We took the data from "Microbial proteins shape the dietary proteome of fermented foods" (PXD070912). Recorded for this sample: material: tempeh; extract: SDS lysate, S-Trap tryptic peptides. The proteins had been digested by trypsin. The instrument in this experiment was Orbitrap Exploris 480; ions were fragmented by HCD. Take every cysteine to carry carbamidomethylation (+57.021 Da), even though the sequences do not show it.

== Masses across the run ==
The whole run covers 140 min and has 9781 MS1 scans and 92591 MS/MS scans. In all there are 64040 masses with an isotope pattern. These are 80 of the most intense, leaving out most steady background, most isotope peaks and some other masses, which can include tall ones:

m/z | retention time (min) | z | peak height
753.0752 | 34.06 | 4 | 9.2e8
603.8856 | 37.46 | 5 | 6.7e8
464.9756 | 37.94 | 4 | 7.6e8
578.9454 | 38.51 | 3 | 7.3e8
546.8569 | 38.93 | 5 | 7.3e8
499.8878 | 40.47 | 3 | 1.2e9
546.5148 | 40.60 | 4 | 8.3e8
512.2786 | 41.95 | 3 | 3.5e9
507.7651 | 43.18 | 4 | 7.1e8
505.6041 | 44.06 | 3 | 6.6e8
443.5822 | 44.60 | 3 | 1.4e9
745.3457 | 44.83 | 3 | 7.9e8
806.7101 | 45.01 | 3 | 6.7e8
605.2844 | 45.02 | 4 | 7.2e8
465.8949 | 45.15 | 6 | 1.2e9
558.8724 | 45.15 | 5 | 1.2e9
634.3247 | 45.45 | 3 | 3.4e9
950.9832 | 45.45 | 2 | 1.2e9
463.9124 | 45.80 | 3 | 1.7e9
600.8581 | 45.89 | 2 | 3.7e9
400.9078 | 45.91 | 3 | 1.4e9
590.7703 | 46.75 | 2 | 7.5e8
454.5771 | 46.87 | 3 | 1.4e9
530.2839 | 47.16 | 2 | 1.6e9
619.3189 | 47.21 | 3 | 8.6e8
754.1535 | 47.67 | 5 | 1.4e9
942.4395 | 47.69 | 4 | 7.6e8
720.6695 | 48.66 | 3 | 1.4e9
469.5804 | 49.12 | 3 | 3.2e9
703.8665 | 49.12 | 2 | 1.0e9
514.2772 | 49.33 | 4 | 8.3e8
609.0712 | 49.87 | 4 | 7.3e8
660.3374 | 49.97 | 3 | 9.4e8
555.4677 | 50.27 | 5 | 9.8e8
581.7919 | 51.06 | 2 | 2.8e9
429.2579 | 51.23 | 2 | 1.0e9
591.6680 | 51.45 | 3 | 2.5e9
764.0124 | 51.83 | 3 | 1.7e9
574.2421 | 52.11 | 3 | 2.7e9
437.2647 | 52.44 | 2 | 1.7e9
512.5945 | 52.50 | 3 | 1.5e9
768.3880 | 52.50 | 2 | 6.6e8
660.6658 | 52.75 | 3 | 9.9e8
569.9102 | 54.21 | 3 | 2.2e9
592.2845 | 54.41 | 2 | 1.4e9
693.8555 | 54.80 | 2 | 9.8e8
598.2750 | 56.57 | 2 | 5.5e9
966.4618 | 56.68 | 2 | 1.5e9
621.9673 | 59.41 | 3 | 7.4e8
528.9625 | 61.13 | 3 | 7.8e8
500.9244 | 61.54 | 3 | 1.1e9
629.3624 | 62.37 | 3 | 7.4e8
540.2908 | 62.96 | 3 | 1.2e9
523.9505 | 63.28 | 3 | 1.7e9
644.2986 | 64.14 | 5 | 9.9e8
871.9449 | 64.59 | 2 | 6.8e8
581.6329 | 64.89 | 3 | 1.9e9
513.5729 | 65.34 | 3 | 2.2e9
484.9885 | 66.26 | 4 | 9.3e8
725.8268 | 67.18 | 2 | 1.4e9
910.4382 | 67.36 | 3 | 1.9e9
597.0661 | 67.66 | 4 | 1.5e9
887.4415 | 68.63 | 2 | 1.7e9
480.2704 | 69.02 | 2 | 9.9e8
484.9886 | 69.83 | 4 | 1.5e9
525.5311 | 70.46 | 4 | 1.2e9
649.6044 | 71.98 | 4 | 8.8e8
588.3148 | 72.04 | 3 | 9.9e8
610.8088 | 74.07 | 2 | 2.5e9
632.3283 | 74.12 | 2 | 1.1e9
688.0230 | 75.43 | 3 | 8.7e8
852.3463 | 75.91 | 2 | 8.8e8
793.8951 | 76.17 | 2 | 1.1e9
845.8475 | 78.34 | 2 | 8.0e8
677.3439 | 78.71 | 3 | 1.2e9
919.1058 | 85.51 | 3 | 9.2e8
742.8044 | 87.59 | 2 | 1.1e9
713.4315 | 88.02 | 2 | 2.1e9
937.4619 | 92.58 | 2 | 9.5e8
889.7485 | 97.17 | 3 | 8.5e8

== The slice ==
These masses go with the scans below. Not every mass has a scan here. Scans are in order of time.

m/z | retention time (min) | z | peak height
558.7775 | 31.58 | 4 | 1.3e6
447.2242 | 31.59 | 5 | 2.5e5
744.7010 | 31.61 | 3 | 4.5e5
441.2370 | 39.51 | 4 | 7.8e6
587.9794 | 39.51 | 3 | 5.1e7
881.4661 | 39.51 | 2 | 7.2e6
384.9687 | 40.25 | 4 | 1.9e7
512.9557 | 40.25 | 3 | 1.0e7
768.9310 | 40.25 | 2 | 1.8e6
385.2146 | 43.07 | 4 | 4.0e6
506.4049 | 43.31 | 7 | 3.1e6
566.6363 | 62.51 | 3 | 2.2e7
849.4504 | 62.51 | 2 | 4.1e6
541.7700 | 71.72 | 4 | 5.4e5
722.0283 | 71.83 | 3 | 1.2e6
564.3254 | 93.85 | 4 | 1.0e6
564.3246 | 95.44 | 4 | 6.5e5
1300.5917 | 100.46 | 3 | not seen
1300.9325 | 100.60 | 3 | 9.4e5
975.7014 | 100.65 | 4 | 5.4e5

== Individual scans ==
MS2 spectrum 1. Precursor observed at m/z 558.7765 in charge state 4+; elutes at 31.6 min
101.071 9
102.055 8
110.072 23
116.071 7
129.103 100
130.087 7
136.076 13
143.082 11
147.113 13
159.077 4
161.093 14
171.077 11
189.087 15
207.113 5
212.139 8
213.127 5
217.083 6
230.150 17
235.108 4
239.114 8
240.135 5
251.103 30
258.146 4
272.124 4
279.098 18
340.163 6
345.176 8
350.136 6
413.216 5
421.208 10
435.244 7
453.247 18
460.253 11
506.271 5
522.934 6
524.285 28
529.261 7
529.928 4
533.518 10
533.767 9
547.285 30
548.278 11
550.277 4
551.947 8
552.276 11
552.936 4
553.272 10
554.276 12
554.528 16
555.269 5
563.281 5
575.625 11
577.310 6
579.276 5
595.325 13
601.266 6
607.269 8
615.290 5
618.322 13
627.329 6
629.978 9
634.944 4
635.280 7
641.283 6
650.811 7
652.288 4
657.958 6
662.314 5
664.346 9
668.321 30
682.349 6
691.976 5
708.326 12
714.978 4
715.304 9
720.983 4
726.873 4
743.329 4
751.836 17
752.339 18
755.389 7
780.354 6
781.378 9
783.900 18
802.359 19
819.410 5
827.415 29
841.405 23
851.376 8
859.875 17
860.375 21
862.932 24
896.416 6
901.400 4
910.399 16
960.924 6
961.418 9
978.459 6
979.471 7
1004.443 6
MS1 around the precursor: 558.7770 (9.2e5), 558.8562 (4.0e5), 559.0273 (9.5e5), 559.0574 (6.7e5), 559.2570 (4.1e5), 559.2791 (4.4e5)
Likeliest peptide: TKDYASGGAQKTKDYASGGAQK
Confidence in the match: 99%
Fragment matches: 129.103 y1-H2O, 547.285 y6, 668.321 y20³⁺, 827.415 y17²⁺, 862.932 y18²⁺, 783.900 y16²⁺, 230.150 b2, 554.528 precursor-NH3⁴⁺, 136.076 Imm-Y, 618.322 y7, 147.113 y1, 554.276 b11²⁺, 575.625 y18³⁺, 460.253 y5, 552.276 y17³⁺ M+1, 533.518 y21⁴⁺, 533.767 y21⁴⁺ M+1, 101.071 Imm-Q, 781.378 y8, 629.978 y19³⁺, 551.947 y17³⁺, 345.176 b3, 212.139 b2-H2O, 130.087 y1-NH3, 755.389 y15²⁺, 979.471 b20²⁺, 682.349 y13-H2O²⁺, 522.934 y16³⁺, 780.354 b8, 627.329 y12²⁺, 350.136 internal DYA, 896.416 y9, 213.127 b2-NH3, 563.281 y11²⁺, 579.276 b5, 726.873 y14²⁺, 258.146 y2-NH3
Probable co-eluting peptide: HTTIAASTSTTDTSDANHHPTTEHEK (5+, m/z 558.86): 239.114 b2, 340.163 b3, 413.216 y3, 453.247 b4, 524.285 b5, 595.325 b6, 841.405 y7, 978.459 y8

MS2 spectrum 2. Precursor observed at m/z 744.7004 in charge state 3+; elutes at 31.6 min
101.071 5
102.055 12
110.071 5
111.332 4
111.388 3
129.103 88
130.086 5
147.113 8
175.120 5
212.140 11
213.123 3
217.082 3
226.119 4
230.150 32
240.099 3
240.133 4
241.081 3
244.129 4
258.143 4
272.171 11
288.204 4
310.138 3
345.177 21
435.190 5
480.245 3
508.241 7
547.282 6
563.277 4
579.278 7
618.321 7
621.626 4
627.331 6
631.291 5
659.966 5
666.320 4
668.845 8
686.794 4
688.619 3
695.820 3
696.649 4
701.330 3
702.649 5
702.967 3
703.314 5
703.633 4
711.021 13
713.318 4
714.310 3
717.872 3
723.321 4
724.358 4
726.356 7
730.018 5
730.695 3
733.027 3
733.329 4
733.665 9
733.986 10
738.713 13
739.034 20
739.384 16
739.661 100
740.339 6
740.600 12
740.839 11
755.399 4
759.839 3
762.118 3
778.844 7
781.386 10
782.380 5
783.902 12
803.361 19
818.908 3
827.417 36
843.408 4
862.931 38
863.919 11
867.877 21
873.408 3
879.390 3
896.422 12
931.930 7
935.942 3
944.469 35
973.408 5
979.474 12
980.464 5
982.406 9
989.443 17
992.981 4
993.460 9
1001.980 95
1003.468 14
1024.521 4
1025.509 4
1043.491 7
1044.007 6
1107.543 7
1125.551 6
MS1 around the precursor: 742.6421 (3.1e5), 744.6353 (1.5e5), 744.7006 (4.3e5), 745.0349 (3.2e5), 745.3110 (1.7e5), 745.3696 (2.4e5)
The same neutral mass as scan 1, at another charge and at about the same time. The peaks in common include that scan's y8, y9, y11²⁺, y12²⁺, y15²⁺, y16²⁺, y17²⁺ and y18²⁺.
Likeliest peptide: TKDYASGGAQKTKDYASGGAQK
Confidence in the match: 99%
Fragment matches: 1001.980 y20²⁺, 129.103 y1-H2O, 862.931 y18²⁺, 827.417 y17²⁺, 944.469 y19²⁺, 230.150 b2, 345.177 b3, 739.034 precursor-NH3³⁺, 711.021 y21³⁺, 896.422 y9, 979.474 b20²⁺, 783.902 y16²⁺, 212.140 b2-H2O, 781.386 y8, 993.460 y20-NH3²⁺, 668.845 b13²⁺, 147.113 y1, 508.241 b4, 726.356 b14²⁺, 618.321 y7, 1043.491 b21²⁺, 1107.543 b11, 579.278 b5, 547.282 y6, 1125.551 y11, 627.331 y12²⁺, 101.071 Imm-Q, 130.086 y1-NH3, 723.321 b7, 244.129 internal KD, 563.277 y11²⁺, 992.981 y20-H2O²⁺, 843.408 b16²⁺, 1024.521 y10, 258.143 y2-NH3, 666.320 b6, 755.399 y15²⁺, 818.908 y17-NH3²⁺, 935.942 y19-NH3²⁺, 213.123 b2-NH3, 717.872 y14-H2O²⁺, 879.390 y9-NH3, 480.245 a4

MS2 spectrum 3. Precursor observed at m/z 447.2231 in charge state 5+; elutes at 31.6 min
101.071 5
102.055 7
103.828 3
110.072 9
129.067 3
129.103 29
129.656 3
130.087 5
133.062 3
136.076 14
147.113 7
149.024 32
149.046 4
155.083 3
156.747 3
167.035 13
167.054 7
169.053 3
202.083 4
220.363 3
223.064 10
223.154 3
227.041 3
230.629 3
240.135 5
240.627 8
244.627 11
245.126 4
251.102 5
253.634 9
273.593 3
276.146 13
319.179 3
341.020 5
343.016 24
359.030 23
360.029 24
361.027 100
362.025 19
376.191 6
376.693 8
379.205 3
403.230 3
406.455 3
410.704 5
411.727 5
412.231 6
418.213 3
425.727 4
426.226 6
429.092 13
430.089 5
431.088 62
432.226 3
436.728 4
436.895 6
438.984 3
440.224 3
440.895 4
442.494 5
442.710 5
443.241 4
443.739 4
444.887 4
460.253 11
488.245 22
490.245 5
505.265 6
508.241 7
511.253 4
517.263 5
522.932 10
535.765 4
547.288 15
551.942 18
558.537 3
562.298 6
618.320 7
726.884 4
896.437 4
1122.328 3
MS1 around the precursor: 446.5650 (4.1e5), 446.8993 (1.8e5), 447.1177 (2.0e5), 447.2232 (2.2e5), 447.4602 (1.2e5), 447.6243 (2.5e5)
The same neutral mass as scan 2, at another charge and at about the same time. Recurring here: scan 2's b4, y1, y6 and y7.
Likeliest peptide: TKDYASGGAQKTKDYASGGAQK
Confidence in the match: 90%
Fragment matches: 129.103 y1-H2O, 551.942 y17³⁺, 547.288 y6, 136.076 Imm-Y, 460.253 y5, 522.932 y16³⁺, 508.241 b4, 618.320 y7, 147.113 y1, 101.071 Imm-Q, 130.087 y1-NH3, 726.884 y14²⁺, 403.230 y4, 230.629 y5²⁺

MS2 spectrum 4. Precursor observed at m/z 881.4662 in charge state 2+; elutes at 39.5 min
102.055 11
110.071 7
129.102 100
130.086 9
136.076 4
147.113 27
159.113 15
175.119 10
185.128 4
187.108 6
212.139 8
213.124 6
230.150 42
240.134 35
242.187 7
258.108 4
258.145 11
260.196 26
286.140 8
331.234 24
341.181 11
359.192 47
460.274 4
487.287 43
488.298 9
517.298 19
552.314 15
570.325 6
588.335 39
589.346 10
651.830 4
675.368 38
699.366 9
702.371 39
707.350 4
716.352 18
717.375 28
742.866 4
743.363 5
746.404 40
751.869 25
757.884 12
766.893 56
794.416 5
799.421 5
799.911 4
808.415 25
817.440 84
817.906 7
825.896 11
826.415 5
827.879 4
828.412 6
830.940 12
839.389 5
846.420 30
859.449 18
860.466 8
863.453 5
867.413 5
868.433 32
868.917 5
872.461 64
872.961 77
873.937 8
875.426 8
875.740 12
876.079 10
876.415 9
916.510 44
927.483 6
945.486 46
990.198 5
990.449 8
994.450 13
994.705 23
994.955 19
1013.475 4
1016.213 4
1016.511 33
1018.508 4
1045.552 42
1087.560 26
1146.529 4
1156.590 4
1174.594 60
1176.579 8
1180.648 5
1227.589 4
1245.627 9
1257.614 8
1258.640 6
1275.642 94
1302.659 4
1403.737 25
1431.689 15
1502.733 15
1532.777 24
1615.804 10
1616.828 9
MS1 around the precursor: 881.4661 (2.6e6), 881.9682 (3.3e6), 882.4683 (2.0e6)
Likeliest peptide: TKEKTEEVAASAGEALK
Confidence in the match: 99%
Fragment matches: 129.102 y1-H2O, 1275.642 y13, 817.440 y9, 872.961 precursor-H2O²⁺ M+1, 872.461 precursor-H2O²⁺, 1174.594 b11, 766.893 y15²⁺, 359.192 b3, 945.486 b8, 916.510 y10, 487.287 b4, 230.150 b2, 1045.552 y11, 746.404 y8, 702.371 y14²⁺, 588.335 b5, 675.368 y7, 240.134 internal KE-H2O, 846.420 b7, 717.375 b6, 147.113 y1, 260.196 y2, 1087.560 b10, 1403.737 y14, 751.869 b15²⁺, 808.415 b16²⁺, 331.234 y3, 1532.777 y15, 517.298 y5, 716.352 b14²⁺, 1431.689 b14, 1502.733 b15, 757.884 y15-H2O²⁺, 830.940 y16²⁺, 341.181 b3-H2O, 102.055 Imm-E, 258.145 internal KE, 1615.804 b16, 1245.627 b12, 130.086 y1-NH3, 699.366 b6-H2O, 212.139 b2-H2O, 242.187 y2-H2O, 927.483 b8-H2O, 828.412 b7-H2O, 570.325 b5-H2O, 213.124 b2-NH3, 743.363 b15-NH3²⁺, 651.830 b13²⁺, 1156.590 b11-H2O, 1302.659 b13, 258.108 internal AGE, 742.866 b15-H2O²⁺, 707.350 b14-H2O²⁺, 185.128 internal AL, 460.274 y4

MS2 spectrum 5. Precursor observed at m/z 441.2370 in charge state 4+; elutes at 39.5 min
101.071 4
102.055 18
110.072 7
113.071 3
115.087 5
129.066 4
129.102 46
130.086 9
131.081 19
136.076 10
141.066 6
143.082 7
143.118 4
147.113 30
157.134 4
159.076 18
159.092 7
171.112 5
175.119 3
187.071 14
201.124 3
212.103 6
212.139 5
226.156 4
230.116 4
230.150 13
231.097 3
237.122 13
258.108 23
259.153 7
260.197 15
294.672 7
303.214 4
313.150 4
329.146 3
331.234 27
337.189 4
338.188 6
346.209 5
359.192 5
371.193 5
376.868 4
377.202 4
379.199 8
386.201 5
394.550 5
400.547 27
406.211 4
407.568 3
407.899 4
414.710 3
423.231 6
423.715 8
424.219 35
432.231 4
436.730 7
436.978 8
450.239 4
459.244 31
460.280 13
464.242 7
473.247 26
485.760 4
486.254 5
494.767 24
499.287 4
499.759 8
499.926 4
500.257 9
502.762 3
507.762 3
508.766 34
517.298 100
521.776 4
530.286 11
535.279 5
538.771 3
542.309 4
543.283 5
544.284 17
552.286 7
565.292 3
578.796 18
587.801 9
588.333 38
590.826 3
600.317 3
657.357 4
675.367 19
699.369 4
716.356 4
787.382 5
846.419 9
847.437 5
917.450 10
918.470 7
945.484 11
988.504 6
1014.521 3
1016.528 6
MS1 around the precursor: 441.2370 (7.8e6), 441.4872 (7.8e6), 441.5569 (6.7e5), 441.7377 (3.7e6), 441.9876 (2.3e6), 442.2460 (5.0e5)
Same neutral mass as scan 4, in a different charge state and at about the same time. Recurring here: that scan's b8, b14²⁺, y1, y2, y3, y4, y5 and y7.
Likeliest peptide: TKEKTEEVAASAGEALK
Confidence in the match: 99%
Fragment matches: 517.298 y5, 129.102 y1-H2O, 588.333 b5, 508.766 b9²⁺, 147.113 y1, 331.234 y3, 473.247 b8²⁺, 258.108 internal AGE, 675.367 y7, 131.081 internal AS-CO, 102.055 Imm-E, 578.796 b11-H2O²⁺, 159.076 internal AS, 544.284 b10²⁺, 260.197 y2, 187.071 internal GE, 460.280 y4, 230.150 b2, 945.484 b8, 130.086 y1-NH3, 500.257 b9-NH3²⁺, 587.801 b11²⁺, 846.419 b7, 499.759 b9-H2O²⁺, 423.715 b7²⁺, 436.978 precursor-NH3⁴⁺, 436.730 precursor-H2O⁴⁺, 143.082 internal AA, 294.672 b5²⁺, 464.242 b8-H2O²⁺, 259.153 y5²⁺, 338.188 y7²⁺, 1016.528 b9, 141.066 internal AS-H2O, 171.112 internal VA, 115.087 internal AA-CO, 535.279 b10-H2O²⁺, 212.139 b2-H2O, 371.193 internal EVAA, 359.192 b3, 129.066 internal AG, 101.071 internal AG-CO, 716.356 b14²⁺, 657.357 y7-H2O, 499.287 y5-H2O, 699.369 b6-H2O, 143.118 internal VA-CO, 231.097 internal TE, 329.146 internal AGEA, 414.710 b7-H2O²⁺

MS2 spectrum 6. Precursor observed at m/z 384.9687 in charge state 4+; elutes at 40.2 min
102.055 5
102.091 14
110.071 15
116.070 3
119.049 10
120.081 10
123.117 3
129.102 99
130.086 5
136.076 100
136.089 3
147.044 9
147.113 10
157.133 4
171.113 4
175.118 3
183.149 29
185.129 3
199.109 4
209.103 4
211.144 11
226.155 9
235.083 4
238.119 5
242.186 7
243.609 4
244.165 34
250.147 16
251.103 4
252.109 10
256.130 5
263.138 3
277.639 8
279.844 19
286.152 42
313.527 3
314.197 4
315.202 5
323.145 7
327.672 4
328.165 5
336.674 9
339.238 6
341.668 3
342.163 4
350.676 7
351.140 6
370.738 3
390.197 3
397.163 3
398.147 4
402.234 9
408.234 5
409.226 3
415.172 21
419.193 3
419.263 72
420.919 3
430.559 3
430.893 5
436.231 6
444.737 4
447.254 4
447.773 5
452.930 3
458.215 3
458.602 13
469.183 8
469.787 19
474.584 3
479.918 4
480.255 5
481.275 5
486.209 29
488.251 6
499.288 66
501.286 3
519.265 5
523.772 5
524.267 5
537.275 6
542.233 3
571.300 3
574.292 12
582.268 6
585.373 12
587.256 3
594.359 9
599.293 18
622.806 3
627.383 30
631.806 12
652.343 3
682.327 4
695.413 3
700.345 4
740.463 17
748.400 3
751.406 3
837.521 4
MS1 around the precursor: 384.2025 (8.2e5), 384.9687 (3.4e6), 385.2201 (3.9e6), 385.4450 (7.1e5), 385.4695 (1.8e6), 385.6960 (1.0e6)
Likeliest peptide: YNHAITPLKPSAPK
Confidence in the match: 99%
Fragment matches: 136.076 Imm-Y, 129.102 y1-H2O, 419.263 y8²⁺, 499.288 y5, 244.165 y2, 627.383 y6, 486.209 b4, 183.149 internal PL-CO, 415.172 b3, 279.844 y8³⁺, 469.787 y9²⁺, 599.293 b5, 740.463 y7, 250.147 y5²⁺, 110.071 Imm-H, 458.602 y13³⁺, 211.144 internal PL, 252.109 internal NH, 147.113 y1, 594.359 internal PLKPSA, 402.234 y4, 226.155 y2-H2O, 469.183 b4-NH3, 323.145 internal NHA, 242.186 internal LK, 350.676 b6²⁺, 436.231 internal NHAI, 582.268 b5-NH3, 339.238 internal PLK, 256.130 internal PSA, 130.086 y1-NH3, 238.119 internal PSA-H2O, 315.202 y3, 481.275 y5-H2O, 171.113 internal TP-CO, 157.133 internal AI-CO, 700.345 b6, 837.521 y8, 398.147 b3-NH3, 342.163 b6-NH3²⁺, 243.609 b4²⁺, 314.197 y6²⁺, 209.103 internal HA, 199.109 internal TP, 682.327 b6-H2O, 458.215 a4, 313.527 y9³⁺, 341.668 b6-H2O²⁺, 390.197 b7-H2O²⁺, 397.163 b3-H2O, 571.300 a5, 370.738 y7²⁺, 185.129 internal AI

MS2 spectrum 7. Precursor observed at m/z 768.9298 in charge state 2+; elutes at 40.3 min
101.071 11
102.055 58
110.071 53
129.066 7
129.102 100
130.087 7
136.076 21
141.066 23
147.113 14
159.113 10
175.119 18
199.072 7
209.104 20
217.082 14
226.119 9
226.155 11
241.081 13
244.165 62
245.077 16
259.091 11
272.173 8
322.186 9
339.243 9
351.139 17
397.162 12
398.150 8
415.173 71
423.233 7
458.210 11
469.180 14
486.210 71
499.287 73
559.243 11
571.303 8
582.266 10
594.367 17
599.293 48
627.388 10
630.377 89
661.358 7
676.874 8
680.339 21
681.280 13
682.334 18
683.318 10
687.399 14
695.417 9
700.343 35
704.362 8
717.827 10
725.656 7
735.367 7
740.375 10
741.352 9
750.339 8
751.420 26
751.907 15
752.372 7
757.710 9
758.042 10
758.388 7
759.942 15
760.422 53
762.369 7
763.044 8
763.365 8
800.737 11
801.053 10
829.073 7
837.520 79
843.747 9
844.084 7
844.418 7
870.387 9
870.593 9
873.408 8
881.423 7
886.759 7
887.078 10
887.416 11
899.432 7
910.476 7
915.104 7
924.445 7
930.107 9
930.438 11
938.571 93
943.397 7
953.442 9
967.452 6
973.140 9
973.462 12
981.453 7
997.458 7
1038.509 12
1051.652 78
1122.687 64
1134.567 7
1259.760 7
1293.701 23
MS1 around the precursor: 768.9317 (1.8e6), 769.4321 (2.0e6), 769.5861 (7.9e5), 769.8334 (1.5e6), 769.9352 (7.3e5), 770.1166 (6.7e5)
The same neutral mass as scan 6, at another charge and at about the same time. Shared peaks include that scan's b4, b5, b6, y1, y2, y5, y6 and y8.
Likeliest peptide: YNHAITPLKPSAPK
Confidence in the match: 99%
Fragment matches: 129.102 y1-H2O, 938.571 y9, 630.377 y12²⁺, 837.520 y8, 1051.652 y10, 499.287 y5, 486.210 b4, 415.173 b3, 1122.687 y11, 244.165 y2, 760.422 precursor-NH3²⁺, 110.071 Imm-H, 599.293 b5, 700.343 b6, 1293.701 b12, 136.076 Imm-Y, 209.104 internal HA, 682.334 b6-H2O, 469.180 b4-NH3, 687.399 y13²⁺, 147.113 y1, 397.162 b3-H2O, 226.155 y2-H2O, 683.318 b6-NH3, 582.266 b5-NH3, 627.388 y6, 322.186 internal HAI, 398.150 b3-NH3, 571.303 a5, 910.476 b8, 130.087 y1-NH3, 423.233 internal HAIT

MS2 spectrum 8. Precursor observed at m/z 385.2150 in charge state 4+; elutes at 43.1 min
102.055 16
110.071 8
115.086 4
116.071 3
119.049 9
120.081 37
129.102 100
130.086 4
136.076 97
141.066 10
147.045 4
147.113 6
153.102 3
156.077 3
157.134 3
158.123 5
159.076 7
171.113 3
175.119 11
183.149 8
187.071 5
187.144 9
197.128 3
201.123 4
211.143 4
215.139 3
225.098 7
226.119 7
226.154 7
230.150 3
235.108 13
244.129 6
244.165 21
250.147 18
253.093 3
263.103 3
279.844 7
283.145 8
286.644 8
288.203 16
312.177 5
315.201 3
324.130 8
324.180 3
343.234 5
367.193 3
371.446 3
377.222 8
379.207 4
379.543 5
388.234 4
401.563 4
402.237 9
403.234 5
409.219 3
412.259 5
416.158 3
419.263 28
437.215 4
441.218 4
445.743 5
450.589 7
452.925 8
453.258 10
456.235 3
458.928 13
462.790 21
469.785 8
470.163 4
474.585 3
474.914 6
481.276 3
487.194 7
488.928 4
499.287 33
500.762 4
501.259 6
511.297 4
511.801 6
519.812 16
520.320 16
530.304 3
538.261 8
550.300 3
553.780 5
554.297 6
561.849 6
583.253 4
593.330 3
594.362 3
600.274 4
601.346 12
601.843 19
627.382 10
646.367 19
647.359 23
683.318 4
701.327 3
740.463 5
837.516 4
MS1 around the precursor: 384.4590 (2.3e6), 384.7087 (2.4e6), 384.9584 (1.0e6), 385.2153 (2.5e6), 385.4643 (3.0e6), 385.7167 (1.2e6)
Against scan 6, the neutral mass is about 0.99 Da heavier. The peaks in common include scan 6's y5, y5²⁺, y6, y7, y8, y8²⁺, y8³⁺ and y9²⁺. Shifted by that mass, divided by the ion's charge: scan 6's b3 to 416.158, b4 to 487.194, b5 to 600.274, b6 to 701.327, y13³⁺ to 458.928.
Likeliest peptide: YN(deam)HAITPLKPSAPK
Confidence in the match: 95%
Fragment matches: 129.102 y1-H2O, 136.076 Imm-Y, 499.287 y5, 419.263 y8²⁺, 244.165 y2, 250.147 y5²⁺, 458.928 y13³⁺, 627.382 y6, 402.237 y4, 469.785 y9²⁺, 324.130 internal N(deam)HA, 110.071 Imm-H, 279.844 y8³⁺, 487.194 b4, 226.154 y2-H2O, 147.113 y1, 561.849 y11²⁺, 740.463 y7, 379.543 b10³⁺, 437.215 internal N(deam)HAI, 837.516 y8, 470.163 b4-NH3, 600.274 b5, 683.318 b6-H2O, 583.253 b5-NH3, 130.086 y1-NH3, 594.362 internal PLKPSA, 456.235 b8²⁺, 701.327 b6, 315.201 y3, 416.158 b3, 481.276 y5-H2O

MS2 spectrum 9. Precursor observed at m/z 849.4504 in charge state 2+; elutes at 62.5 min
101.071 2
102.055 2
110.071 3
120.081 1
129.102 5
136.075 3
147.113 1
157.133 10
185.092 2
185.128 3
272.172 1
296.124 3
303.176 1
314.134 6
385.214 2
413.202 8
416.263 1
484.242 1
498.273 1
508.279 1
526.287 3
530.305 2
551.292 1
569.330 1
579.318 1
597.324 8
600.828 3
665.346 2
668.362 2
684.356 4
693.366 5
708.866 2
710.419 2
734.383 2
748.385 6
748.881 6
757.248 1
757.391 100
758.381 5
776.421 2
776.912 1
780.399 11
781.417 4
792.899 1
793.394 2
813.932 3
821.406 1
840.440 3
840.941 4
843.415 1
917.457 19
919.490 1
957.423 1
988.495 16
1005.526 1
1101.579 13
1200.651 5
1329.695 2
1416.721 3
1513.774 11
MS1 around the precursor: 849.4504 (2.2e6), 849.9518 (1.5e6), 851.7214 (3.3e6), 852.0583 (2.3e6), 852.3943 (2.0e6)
Likeliest peptide: AIPSEVLAHSYNLRQ
Confidence in the match: 99%
Fragment matches: 757.391 y13²⁺, 917.457 y7, 988.495 y8, 1101.579 y9, 780.399 y6, 1513.774 y13, 157.133 a2, 597.324 b6, 413.202 internal PSEV, 748.881 y13-NH3²⁺, 748.385 y13-H2O²⁺, 314.134 internal PSE, 693.366 y5, 1200.651 y10, 840.941 precursor-NH3²⁺, 526.287 internal PSEVL, 296.124 internal PSE-H2O, 840.440 precursor-H2O²⁺, 110.071 Imm-H, 185.128 b2, 1416.721 y12, 136.075 Imm-Y, 813.932 y14²⁺, 600.828 y10²⁺, 185.092 internal PS, 102.055 Imm-E, 776.421 b14²⁺, 708.866 y12²⁺, 530.305 y4, 1329.695 y11, 101.071 Imm-Q, 665.346 y11²⁺, 569.330 a6, 303.176 y2, 551.292 y9²⁺, 579.318 b6-H2O, 1005.526 b10, 416.263 y3

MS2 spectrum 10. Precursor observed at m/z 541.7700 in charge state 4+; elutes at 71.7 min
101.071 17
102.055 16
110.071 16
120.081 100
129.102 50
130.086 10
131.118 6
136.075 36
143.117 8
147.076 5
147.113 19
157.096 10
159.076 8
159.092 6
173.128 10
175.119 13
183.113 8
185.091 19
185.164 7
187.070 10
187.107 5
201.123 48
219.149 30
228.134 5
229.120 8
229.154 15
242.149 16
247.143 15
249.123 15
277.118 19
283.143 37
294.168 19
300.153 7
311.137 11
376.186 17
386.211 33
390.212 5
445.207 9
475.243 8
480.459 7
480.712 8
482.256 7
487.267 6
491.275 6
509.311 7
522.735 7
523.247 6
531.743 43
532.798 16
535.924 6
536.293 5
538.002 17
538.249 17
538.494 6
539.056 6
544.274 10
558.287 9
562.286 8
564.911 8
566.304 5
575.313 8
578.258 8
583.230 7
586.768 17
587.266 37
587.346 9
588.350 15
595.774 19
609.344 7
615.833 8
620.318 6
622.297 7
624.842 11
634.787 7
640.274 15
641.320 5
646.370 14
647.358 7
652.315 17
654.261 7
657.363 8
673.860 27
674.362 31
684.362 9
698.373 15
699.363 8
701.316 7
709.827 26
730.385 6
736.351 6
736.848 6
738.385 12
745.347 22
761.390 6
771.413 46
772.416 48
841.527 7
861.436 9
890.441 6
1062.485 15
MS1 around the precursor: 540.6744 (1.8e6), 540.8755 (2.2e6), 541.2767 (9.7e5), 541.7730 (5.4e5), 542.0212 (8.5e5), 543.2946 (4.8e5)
Likeliest peptide: VFEVSLADLQGDEDHSFKK
Confidence in the match: 99%
Fragment matches: 120.081 Imm-F, 129.102 y1-H2O, 531.743 y9²⁺, 587.266 y10-NH3²⁺, 219.149 a2, 709.827 y12²⁺, 745.347 y13²⁺, 147.113 y1, 595.774 y10²⁺, 101.071 Imm-Q, 376.186 b3, 586.768 y10-H2O²⁺, 652.315 y11²⁺, 102.055 Imm-E, 110.071 Imm-H, 247.143 b2, 1062.485 y9, 646.370 y5, 544.274 b5-H2O, 130.086 y1-NH3, 861.436 b8, 657.363 b6-H2O, 562.286 b5, 522.735 y9-H2O²⁺, 701.316 y12-NH3²⁺, 509.311 y4, 300.153 internal LAD, 736.848 y13-H2O²⁺ M+1, 890.441 y7, 761.390 y6, 736.351 y13-H2O²⁺

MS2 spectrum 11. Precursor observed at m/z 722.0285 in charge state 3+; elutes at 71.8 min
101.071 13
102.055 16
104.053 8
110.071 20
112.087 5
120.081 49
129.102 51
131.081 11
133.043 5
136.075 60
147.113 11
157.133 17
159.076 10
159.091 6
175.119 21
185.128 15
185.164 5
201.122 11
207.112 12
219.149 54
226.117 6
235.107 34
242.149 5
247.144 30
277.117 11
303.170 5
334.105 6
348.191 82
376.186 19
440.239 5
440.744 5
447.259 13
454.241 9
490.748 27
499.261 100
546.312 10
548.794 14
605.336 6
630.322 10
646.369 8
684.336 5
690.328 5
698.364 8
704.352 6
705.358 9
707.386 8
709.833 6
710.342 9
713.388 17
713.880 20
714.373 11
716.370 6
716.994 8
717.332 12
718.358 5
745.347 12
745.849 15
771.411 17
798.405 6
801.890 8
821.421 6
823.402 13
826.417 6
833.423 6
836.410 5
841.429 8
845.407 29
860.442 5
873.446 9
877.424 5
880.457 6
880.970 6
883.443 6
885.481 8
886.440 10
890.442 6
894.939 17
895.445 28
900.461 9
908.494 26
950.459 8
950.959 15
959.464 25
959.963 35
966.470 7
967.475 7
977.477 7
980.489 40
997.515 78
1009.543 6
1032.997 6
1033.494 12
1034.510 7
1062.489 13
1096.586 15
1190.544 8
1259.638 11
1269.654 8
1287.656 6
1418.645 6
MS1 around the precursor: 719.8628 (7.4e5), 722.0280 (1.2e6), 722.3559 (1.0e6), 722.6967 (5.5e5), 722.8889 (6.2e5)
The same neutral mass as scan 10, in a different charge state and at about the same time. Recurring here: scan 10's b2, b3, y1, y5, y7, y9, y12²⁺ and y13²⁺.
Likeliest peptide: VFEVSLADLQGDEDHSFKK
Confidence in the match: 90%
Fragment matches: 348.191 a3, 219.149 a2, 129.102 y1-H2O, 120.081 Imm-F, 959.963 y17²⁺ M+1, 247.144 b2, 845.407 y15²⁺, 895.445 y16²⁺ M+1, 959.464 y17²⁺, 110.071 Imm-H, 376.186 b3, 894.939 y16²⁺, 102.055 Imm-E, 950.959 y17-NH3²⁺, 745.849 y13²⁺ M+1, 101.071 Imm-Q, 1062.489 y9, 1033.494 y18²⁺ M+1, 745.347 y13²⁺, 147.113 y1, 886.440 y16-NH3²⁺, 1190.544 y10, 646.369 y5, 950.459 y17-H2O²⁺, 801.890 y14²⁺, 1032.997 y18²⁺, 890.442 y7, 709.833 y12²⁺, 1418.645 y12, 836.410 y15-H2O²⁺

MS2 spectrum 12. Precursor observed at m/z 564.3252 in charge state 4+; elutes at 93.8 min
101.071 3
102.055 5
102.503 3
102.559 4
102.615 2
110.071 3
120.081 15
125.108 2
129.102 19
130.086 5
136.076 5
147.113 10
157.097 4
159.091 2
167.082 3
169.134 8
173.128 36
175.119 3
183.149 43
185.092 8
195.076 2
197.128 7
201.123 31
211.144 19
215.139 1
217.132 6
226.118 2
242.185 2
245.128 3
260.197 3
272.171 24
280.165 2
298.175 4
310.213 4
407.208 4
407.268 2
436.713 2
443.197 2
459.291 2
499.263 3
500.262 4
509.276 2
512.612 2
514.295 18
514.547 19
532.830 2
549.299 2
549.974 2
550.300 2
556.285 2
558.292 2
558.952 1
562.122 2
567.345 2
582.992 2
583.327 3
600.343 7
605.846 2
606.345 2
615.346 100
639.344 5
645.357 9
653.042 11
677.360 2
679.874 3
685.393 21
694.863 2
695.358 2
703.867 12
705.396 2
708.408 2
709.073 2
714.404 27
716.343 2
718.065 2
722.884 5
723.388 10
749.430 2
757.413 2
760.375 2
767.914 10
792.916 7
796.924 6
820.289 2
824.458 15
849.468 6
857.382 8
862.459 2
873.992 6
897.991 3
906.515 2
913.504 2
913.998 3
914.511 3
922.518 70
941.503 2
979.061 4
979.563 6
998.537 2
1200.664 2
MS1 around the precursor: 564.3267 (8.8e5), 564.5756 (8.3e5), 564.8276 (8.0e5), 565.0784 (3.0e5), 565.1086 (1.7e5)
Likeliest peptide: ISPLPVLKEIFRTDGEQALK
Confidence in the match: 90%
Runners-up: ISPIPVLKEIFRTDGEQALK [5%]
Fragment matches (best match): 615.346 y16³⁺, 922.518 y16²⁺, 183.149 internal PL-CO, 173.128 a2, 201.123 b2, 714.404 y19³⁺, 685.393 y18³⁺, 129.102 y1-H2O, 514.547 y18⁴⁺ M+1, 211.144 internal PL, 514.295 y18⁴⁺, 120.081 Imm-F, 824.458 y14²⁺, 703.867 y12²⁺, 653.042 y17³⁺, 767.914 y13²⁺, 147.113 y1, 645.357 y6, 169.134 internal PV-CO, 185.092 internal SP, 197.128 internal PV, 979.563 y17²⁺ M+1, 873.992 y15²⁺, 639.344 y11²⁺, 102.055 Imm-E, 130.086 y1-NH3, 979.061 y17²⁺, 157.097 internal SP-CO, 310.213 internal LPV, 500.262 y9-H2O²⁺, 298.175 b3, 260.197 y2, 101.071 Imm-Q, 583.327 y15³⁺ M+1, 913.998 y16-NH3²⁺, 167.082 internal SP-H2O, 913.504 y16-H2O²⁺, 695.358 y12-NH3²⁺, 459.291 y4, 280.165 b3-H2O, 582.992 y15³⁺, 694.863 y12-H2O²⁺, 242.185 y2-H2O, 549.974 y14³⁺, 407.268 internal PLPV

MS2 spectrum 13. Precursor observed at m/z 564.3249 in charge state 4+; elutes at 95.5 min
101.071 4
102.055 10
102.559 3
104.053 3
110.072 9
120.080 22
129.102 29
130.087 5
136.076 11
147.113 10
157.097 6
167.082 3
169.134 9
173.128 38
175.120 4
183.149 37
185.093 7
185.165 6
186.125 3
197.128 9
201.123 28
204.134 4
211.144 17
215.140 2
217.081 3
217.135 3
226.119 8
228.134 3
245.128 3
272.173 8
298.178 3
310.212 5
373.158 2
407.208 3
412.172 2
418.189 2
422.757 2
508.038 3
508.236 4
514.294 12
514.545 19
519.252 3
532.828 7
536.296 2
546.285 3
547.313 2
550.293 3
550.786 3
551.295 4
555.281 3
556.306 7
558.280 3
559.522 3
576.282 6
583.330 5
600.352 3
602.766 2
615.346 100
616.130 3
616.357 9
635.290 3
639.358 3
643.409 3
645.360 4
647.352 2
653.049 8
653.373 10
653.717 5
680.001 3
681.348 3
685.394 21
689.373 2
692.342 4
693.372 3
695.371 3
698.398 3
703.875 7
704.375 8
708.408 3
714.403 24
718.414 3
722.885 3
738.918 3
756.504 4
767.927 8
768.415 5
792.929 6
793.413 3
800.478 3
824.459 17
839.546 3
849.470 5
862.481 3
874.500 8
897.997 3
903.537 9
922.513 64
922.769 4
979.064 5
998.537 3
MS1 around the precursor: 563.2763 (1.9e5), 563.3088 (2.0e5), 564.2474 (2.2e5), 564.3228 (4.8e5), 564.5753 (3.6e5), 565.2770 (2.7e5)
The same precursor as scan 12, but 2 min later. The peaks in common include scan 12's y14²⁺, y16²⁺, y16³⁺, y17²⁺, y17³⁺, y18³⁺, y18⁴⁺ and y19³⁺.
Likeliest peptide: ISPLPVLKEIFRTDGEQALK
Confidence in the match: 90%
Runners-up: ISPIPVLKEIFRTDGEQALK [5%]
Fragment matches (best match): 615.346 y16³⁺, 922.513 y16²⁺, 173.128 a2, 183.149 internal PL-CO, 129.102 y1-H2O, 201.123 b2, 714.403 y19³⁺, 120.080 Imm-F, 685.394 y18³⁺, 514.545 y18⁴⁺ M+1, 211.144 internal PL, 824.459 y14²⁺, 514.294 y18⁴⁺, 147.113 y1, 102.055 Imm-E, 197.128 internal PV, 169.134 internal PV-CO, 704.375 y12²⁺ M+1, 653.049 y17³⁺, 767.927 y13²⁺, 703.875 y12²⁺, 185.093 internal SP, 157.097 internal SP-CO, 979.064 y17²⁺, 130.087 y1-NH3, 310.212 internal LPV, 101.071 Imm-Q, 645.360 y6, 217.081 internal TD, 167.082 internal SP-H2O, 639.358 y11²⁺, 298.178 b3

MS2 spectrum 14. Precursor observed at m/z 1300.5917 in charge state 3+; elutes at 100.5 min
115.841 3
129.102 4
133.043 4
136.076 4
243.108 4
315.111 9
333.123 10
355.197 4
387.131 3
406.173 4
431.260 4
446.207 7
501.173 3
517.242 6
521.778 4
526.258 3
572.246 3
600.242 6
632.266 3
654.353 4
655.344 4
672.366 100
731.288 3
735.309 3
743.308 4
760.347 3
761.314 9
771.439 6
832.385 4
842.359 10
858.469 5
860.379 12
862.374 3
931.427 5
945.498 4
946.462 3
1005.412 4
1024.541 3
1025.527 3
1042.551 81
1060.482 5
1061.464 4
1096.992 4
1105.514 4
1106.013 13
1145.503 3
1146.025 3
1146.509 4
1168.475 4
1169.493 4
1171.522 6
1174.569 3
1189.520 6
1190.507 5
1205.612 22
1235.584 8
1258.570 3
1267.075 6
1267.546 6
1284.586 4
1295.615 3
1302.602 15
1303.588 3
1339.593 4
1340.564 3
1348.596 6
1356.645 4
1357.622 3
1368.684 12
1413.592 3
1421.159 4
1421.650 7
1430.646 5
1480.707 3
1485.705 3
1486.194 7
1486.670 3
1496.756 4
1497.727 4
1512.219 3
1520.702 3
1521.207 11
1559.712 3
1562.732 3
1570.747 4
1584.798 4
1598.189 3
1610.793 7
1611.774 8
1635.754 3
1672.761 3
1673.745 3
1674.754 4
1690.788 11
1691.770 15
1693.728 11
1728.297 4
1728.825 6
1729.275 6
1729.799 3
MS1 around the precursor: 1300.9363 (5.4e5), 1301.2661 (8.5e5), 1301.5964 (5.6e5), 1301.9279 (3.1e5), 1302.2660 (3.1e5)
Likeliest peptide: ATCLADEVAEEIEKMPCENVNQYYPSSVPGSGNLK
Confidence in the match: 99%
Fragment matches: 672.366 y7, 1042.551 y11, 1205.612 y12, 1302.602 b12, 1691.770 b30²⁺, 860.379 b8, 1368.684 y13, 1690.788 b15, 842.359 b8-H2O, 333.123 b3, 315.111 b3-H2O, 761.314 b7, 446.207 b4, 1610.793 y15, 1189.520 b11, 771.439 y8, 600.242 internal PCENV, 517.242 b5, 1060.482 b10, 931.427 b9, 858.469 y9, 1105.514 y20²⁺, 743.308 b7-H2O, 133.043 Imm-C(cam), 832.385 a8, 521.778 y11²⁺, 431.260 y4, 129.102 y1-H2O, 945.498 y10, 1339.593 b23-NH3²⁺, 406.173 internal NQY, 655.344 y7-NH3, 1284.586 b12-H2O, 1496.756 y14, 654.353 y7-H2O, 243.108 internal NQ, 136.076 Imm-Y, 1674.754 b15-NH3 M+1, 1096.992 y20-NH3²⁺, 632.266 b6, 1559.712 b14, 501.173 internal PCEN, 1673.745 b15-NH3, 1025.527 y11-NH3, 387.131 internal PCE, 1145.503 b20²⁺, 1024.541 y11-H2O, 1672.761 b15-H2O, 1512.219 y27-NH3²⁺, 1520.702 y27²⁺, 1413.592 b13-H2O

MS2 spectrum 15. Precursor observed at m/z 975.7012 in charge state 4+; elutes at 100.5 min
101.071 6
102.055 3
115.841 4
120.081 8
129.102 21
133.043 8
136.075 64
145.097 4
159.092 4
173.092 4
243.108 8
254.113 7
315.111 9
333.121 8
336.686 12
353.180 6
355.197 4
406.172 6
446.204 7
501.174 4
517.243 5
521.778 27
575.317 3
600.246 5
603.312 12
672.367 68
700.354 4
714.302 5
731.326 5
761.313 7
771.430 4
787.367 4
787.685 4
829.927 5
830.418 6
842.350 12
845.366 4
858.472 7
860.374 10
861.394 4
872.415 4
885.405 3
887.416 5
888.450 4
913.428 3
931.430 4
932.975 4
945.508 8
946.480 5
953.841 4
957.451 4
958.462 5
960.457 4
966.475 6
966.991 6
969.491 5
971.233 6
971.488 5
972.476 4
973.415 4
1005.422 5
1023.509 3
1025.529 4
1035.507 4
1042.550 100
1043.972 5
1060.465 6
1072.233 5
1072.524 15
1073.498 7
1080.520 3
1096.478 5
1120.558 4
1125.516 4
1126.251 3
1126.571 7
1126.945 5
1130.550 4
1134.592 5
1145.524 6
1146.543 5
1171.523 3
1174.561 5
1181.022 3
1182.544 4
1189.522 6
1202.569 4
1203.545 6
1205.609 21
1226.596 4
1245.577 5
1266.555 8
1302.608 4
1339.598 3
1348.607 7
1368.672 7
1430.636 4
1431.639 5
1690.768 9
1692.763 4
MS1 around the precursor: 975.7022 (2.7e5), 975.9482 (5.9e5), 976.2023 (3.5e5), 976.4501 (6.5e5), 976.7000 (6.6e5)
The same neutral mass as scan 14, in a different charge state and at about the same time. Recurring here: that scan's y7, y8, y9, y10, y11, y11²⁺, y12 and y13.
Likeliest peptide: ATCLADEVAEEIEKMPCENVNQYYPSSVPGSGNLK
Confidence in the match: 99%
Fragment matches: 1042.550 y11, 672.367 y7, 136.075 Imm-Y, 521.778 y11²⁺, 1205.609 y12, 129.102 y1-H2O, 336.686 y7²⁺, 603.312 y12²⁺, 860.374 b8, 1690.768 b15, 315.111 b3-H2O, 243.108 internal NQ, 945.508 y10, 133.043 Imm-C(cam), 1266.555 b22²⁺, 333.121 b3, 1368.672 y13, 446.204 b4, 858.472 y9, 761.313 b7, 1060.465 b10, 101.071 Imm-Q, 1145.524 b20²⁺, 406.172 internal NQY, 1189.522 b11, 1431.639 b13, 517.243 b5, 600.246 internal PCENV, 1302.608 b12, 931.430 b9, 501.174 internal PCEN, 145.097 a2, 771.430 y8, 173.092 b2, 1025.529 y11-NH3, 575.317 y6, 885.405 b16-H2O²⁺, 102.055 Imm-E, 1339.598 b23-NH3²⁺

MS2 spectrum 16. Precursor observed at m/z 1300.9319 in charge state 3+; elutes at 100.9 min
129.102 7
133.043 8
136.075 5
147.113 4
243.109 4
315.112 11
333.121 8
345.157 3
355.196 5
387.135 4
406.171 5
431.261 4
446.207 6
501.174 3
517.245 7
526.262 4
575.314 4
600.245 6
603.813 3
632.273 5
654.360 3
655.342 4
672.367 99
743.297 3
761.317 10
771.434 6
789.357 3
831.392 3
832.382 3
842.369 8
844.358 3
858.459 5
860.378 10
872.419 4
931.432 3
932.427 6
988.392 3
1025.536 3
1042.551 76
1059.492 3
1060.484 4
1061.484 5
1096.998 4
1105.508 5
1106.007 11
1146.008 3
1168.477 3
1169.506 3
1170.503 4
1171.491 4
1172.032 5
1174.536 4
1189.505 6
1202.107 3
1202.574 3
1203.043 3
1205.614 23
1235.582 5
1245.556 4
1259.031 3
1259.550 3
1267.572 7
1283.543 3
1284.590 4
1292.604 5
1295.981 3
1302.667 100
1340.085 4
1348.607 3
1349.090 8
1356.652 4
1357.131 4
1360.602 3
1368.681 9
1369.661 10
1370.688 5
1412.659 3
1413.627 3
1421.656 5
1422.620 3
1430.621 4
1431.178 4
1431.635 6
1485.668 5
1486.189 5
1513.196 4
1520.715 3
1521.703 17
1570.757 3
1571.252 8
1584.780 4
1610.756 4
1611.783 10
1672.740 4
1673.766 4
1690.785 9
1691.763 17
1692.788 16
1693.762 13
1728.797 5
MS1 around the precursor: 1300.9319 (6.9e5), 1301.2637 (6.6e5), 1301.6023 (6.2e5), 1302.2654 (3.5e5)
Against scan 15, this peptide measures about 1.00 Da heavier. Recurring here: that scan's b15, y6, y7, y8, y9, y11, y12 and y13.
Likeliest peptide: ATCLADEVAEEIEKMPCENVN(deam)QYYPSSVPGSGNLK
Confidence in the match: 60%
Runners-up: ATCLADEVAEEIEKMPCEN(deam)VNQYYPSSVPGSGNLK [20%]; ATCLADEVAEEIEKMPCENVNQ(deam)YYPSSVPGSGNLK [15%]
Fragment matches (best match): 672.367 y7, 1042.551 y11, 1205.614 y12, 1692.788 y30²⁺, 315.112 b3-H2O, 1106.007 y20²⁺, 860.378 b8, 1611.783 y15, 761.317 b7, 1690.785 b15, 1368.681 y13, 1571.252 y28²⁺ M+1, 842.369 b8-H2O, 133.043 Imm-C(cam), 333.121 b3, 129.102 y1-H2O, 517.245 b5, 1189.505 b11, 446.207 b4, 1431.635 b13, 771.434 y8, 600.245 internal PCENV, 858.459 y9, 1235.582 y22²⁺, 632.273 b6, 1485.668 y26²⁺, 136.075 Imm-Y, 1340.085 b23-NH3²⁺, 526.262 internal PGSGNL, 655.342 y7-NH3, 431.261 y4, 1284.590 b12-H2O, 1673.766 b15-NH3, 147.113 y1, 1672.740 b15-H2O, 1096.998 y20-H2O²⁺, 575.314 y6, 387.135 internal PCE, 1171.491 b11-H2O, 1356.652 y24²⁺, 1570.757 y28²⁺, 1203.043 b21²⁺, 1413.627 b13-H2O, 654.360 y7-H2O, 345.157 internal CLA, 1412.659 y25-NH3²⁺, 743.297 b7-H2O, 931.432 b9, 501.174 internal PCEN, 832.382 a8, 1025.536 y11-NH3

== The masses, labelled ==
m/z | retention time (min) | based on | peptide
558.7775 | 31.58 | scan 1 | TKDYASGGAQKTKDYASGGAQK
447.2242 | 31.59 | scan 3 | TKDYASGGAQKTKDYASGGAQK
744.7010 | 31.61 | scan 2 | TKDYASGGAQKTKDYASGGAQK
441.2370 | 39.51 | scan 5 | TKEKTEEVAASAGEALK
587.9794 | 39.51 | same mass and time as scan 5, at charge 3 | TKEKTEEVAASAGEALK
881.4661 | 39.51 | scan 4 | TKEKTEEVAASAGEALK
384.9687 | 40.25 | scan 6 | YNHAITPLKPSAPK
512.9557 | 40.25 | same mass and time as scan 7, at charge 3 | YNHAITPLKPSAPK
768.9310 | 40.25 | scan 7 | YNHAITPLKPSAPK
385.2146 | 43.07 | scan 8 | YN(deam)HAITPLKPSAPK
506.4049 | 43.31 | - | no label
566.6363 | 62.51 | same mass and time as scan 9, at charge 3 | AIPSEVLAHSYNLRQ
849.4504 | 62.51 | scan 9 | AIPSEVLAHSYNLRQ
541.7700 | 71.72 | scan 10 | VFEVSLADLQGDEDHSFKK
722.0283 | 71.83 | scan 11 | VFEVSLADLQGDEDHSFKK
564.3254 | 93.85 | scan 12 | ISPLPVLKEIFRTDGEQALK
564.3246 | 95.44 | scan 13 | ISPLPVLKEIFRTDGEQALK
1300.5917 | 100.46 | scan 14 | ATCLADEVAEEIEKMPCENVNQYYPSSVPGSGNLK
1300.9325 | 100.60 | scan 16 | ATCLADEVAEEIEKMPCENVN(deam)QYYPSSVPGSGNLK (site uncertain)
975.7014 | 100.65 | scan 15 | ATCLADEVAEEIEKMPCENVNQYYPSSVPGSGNLK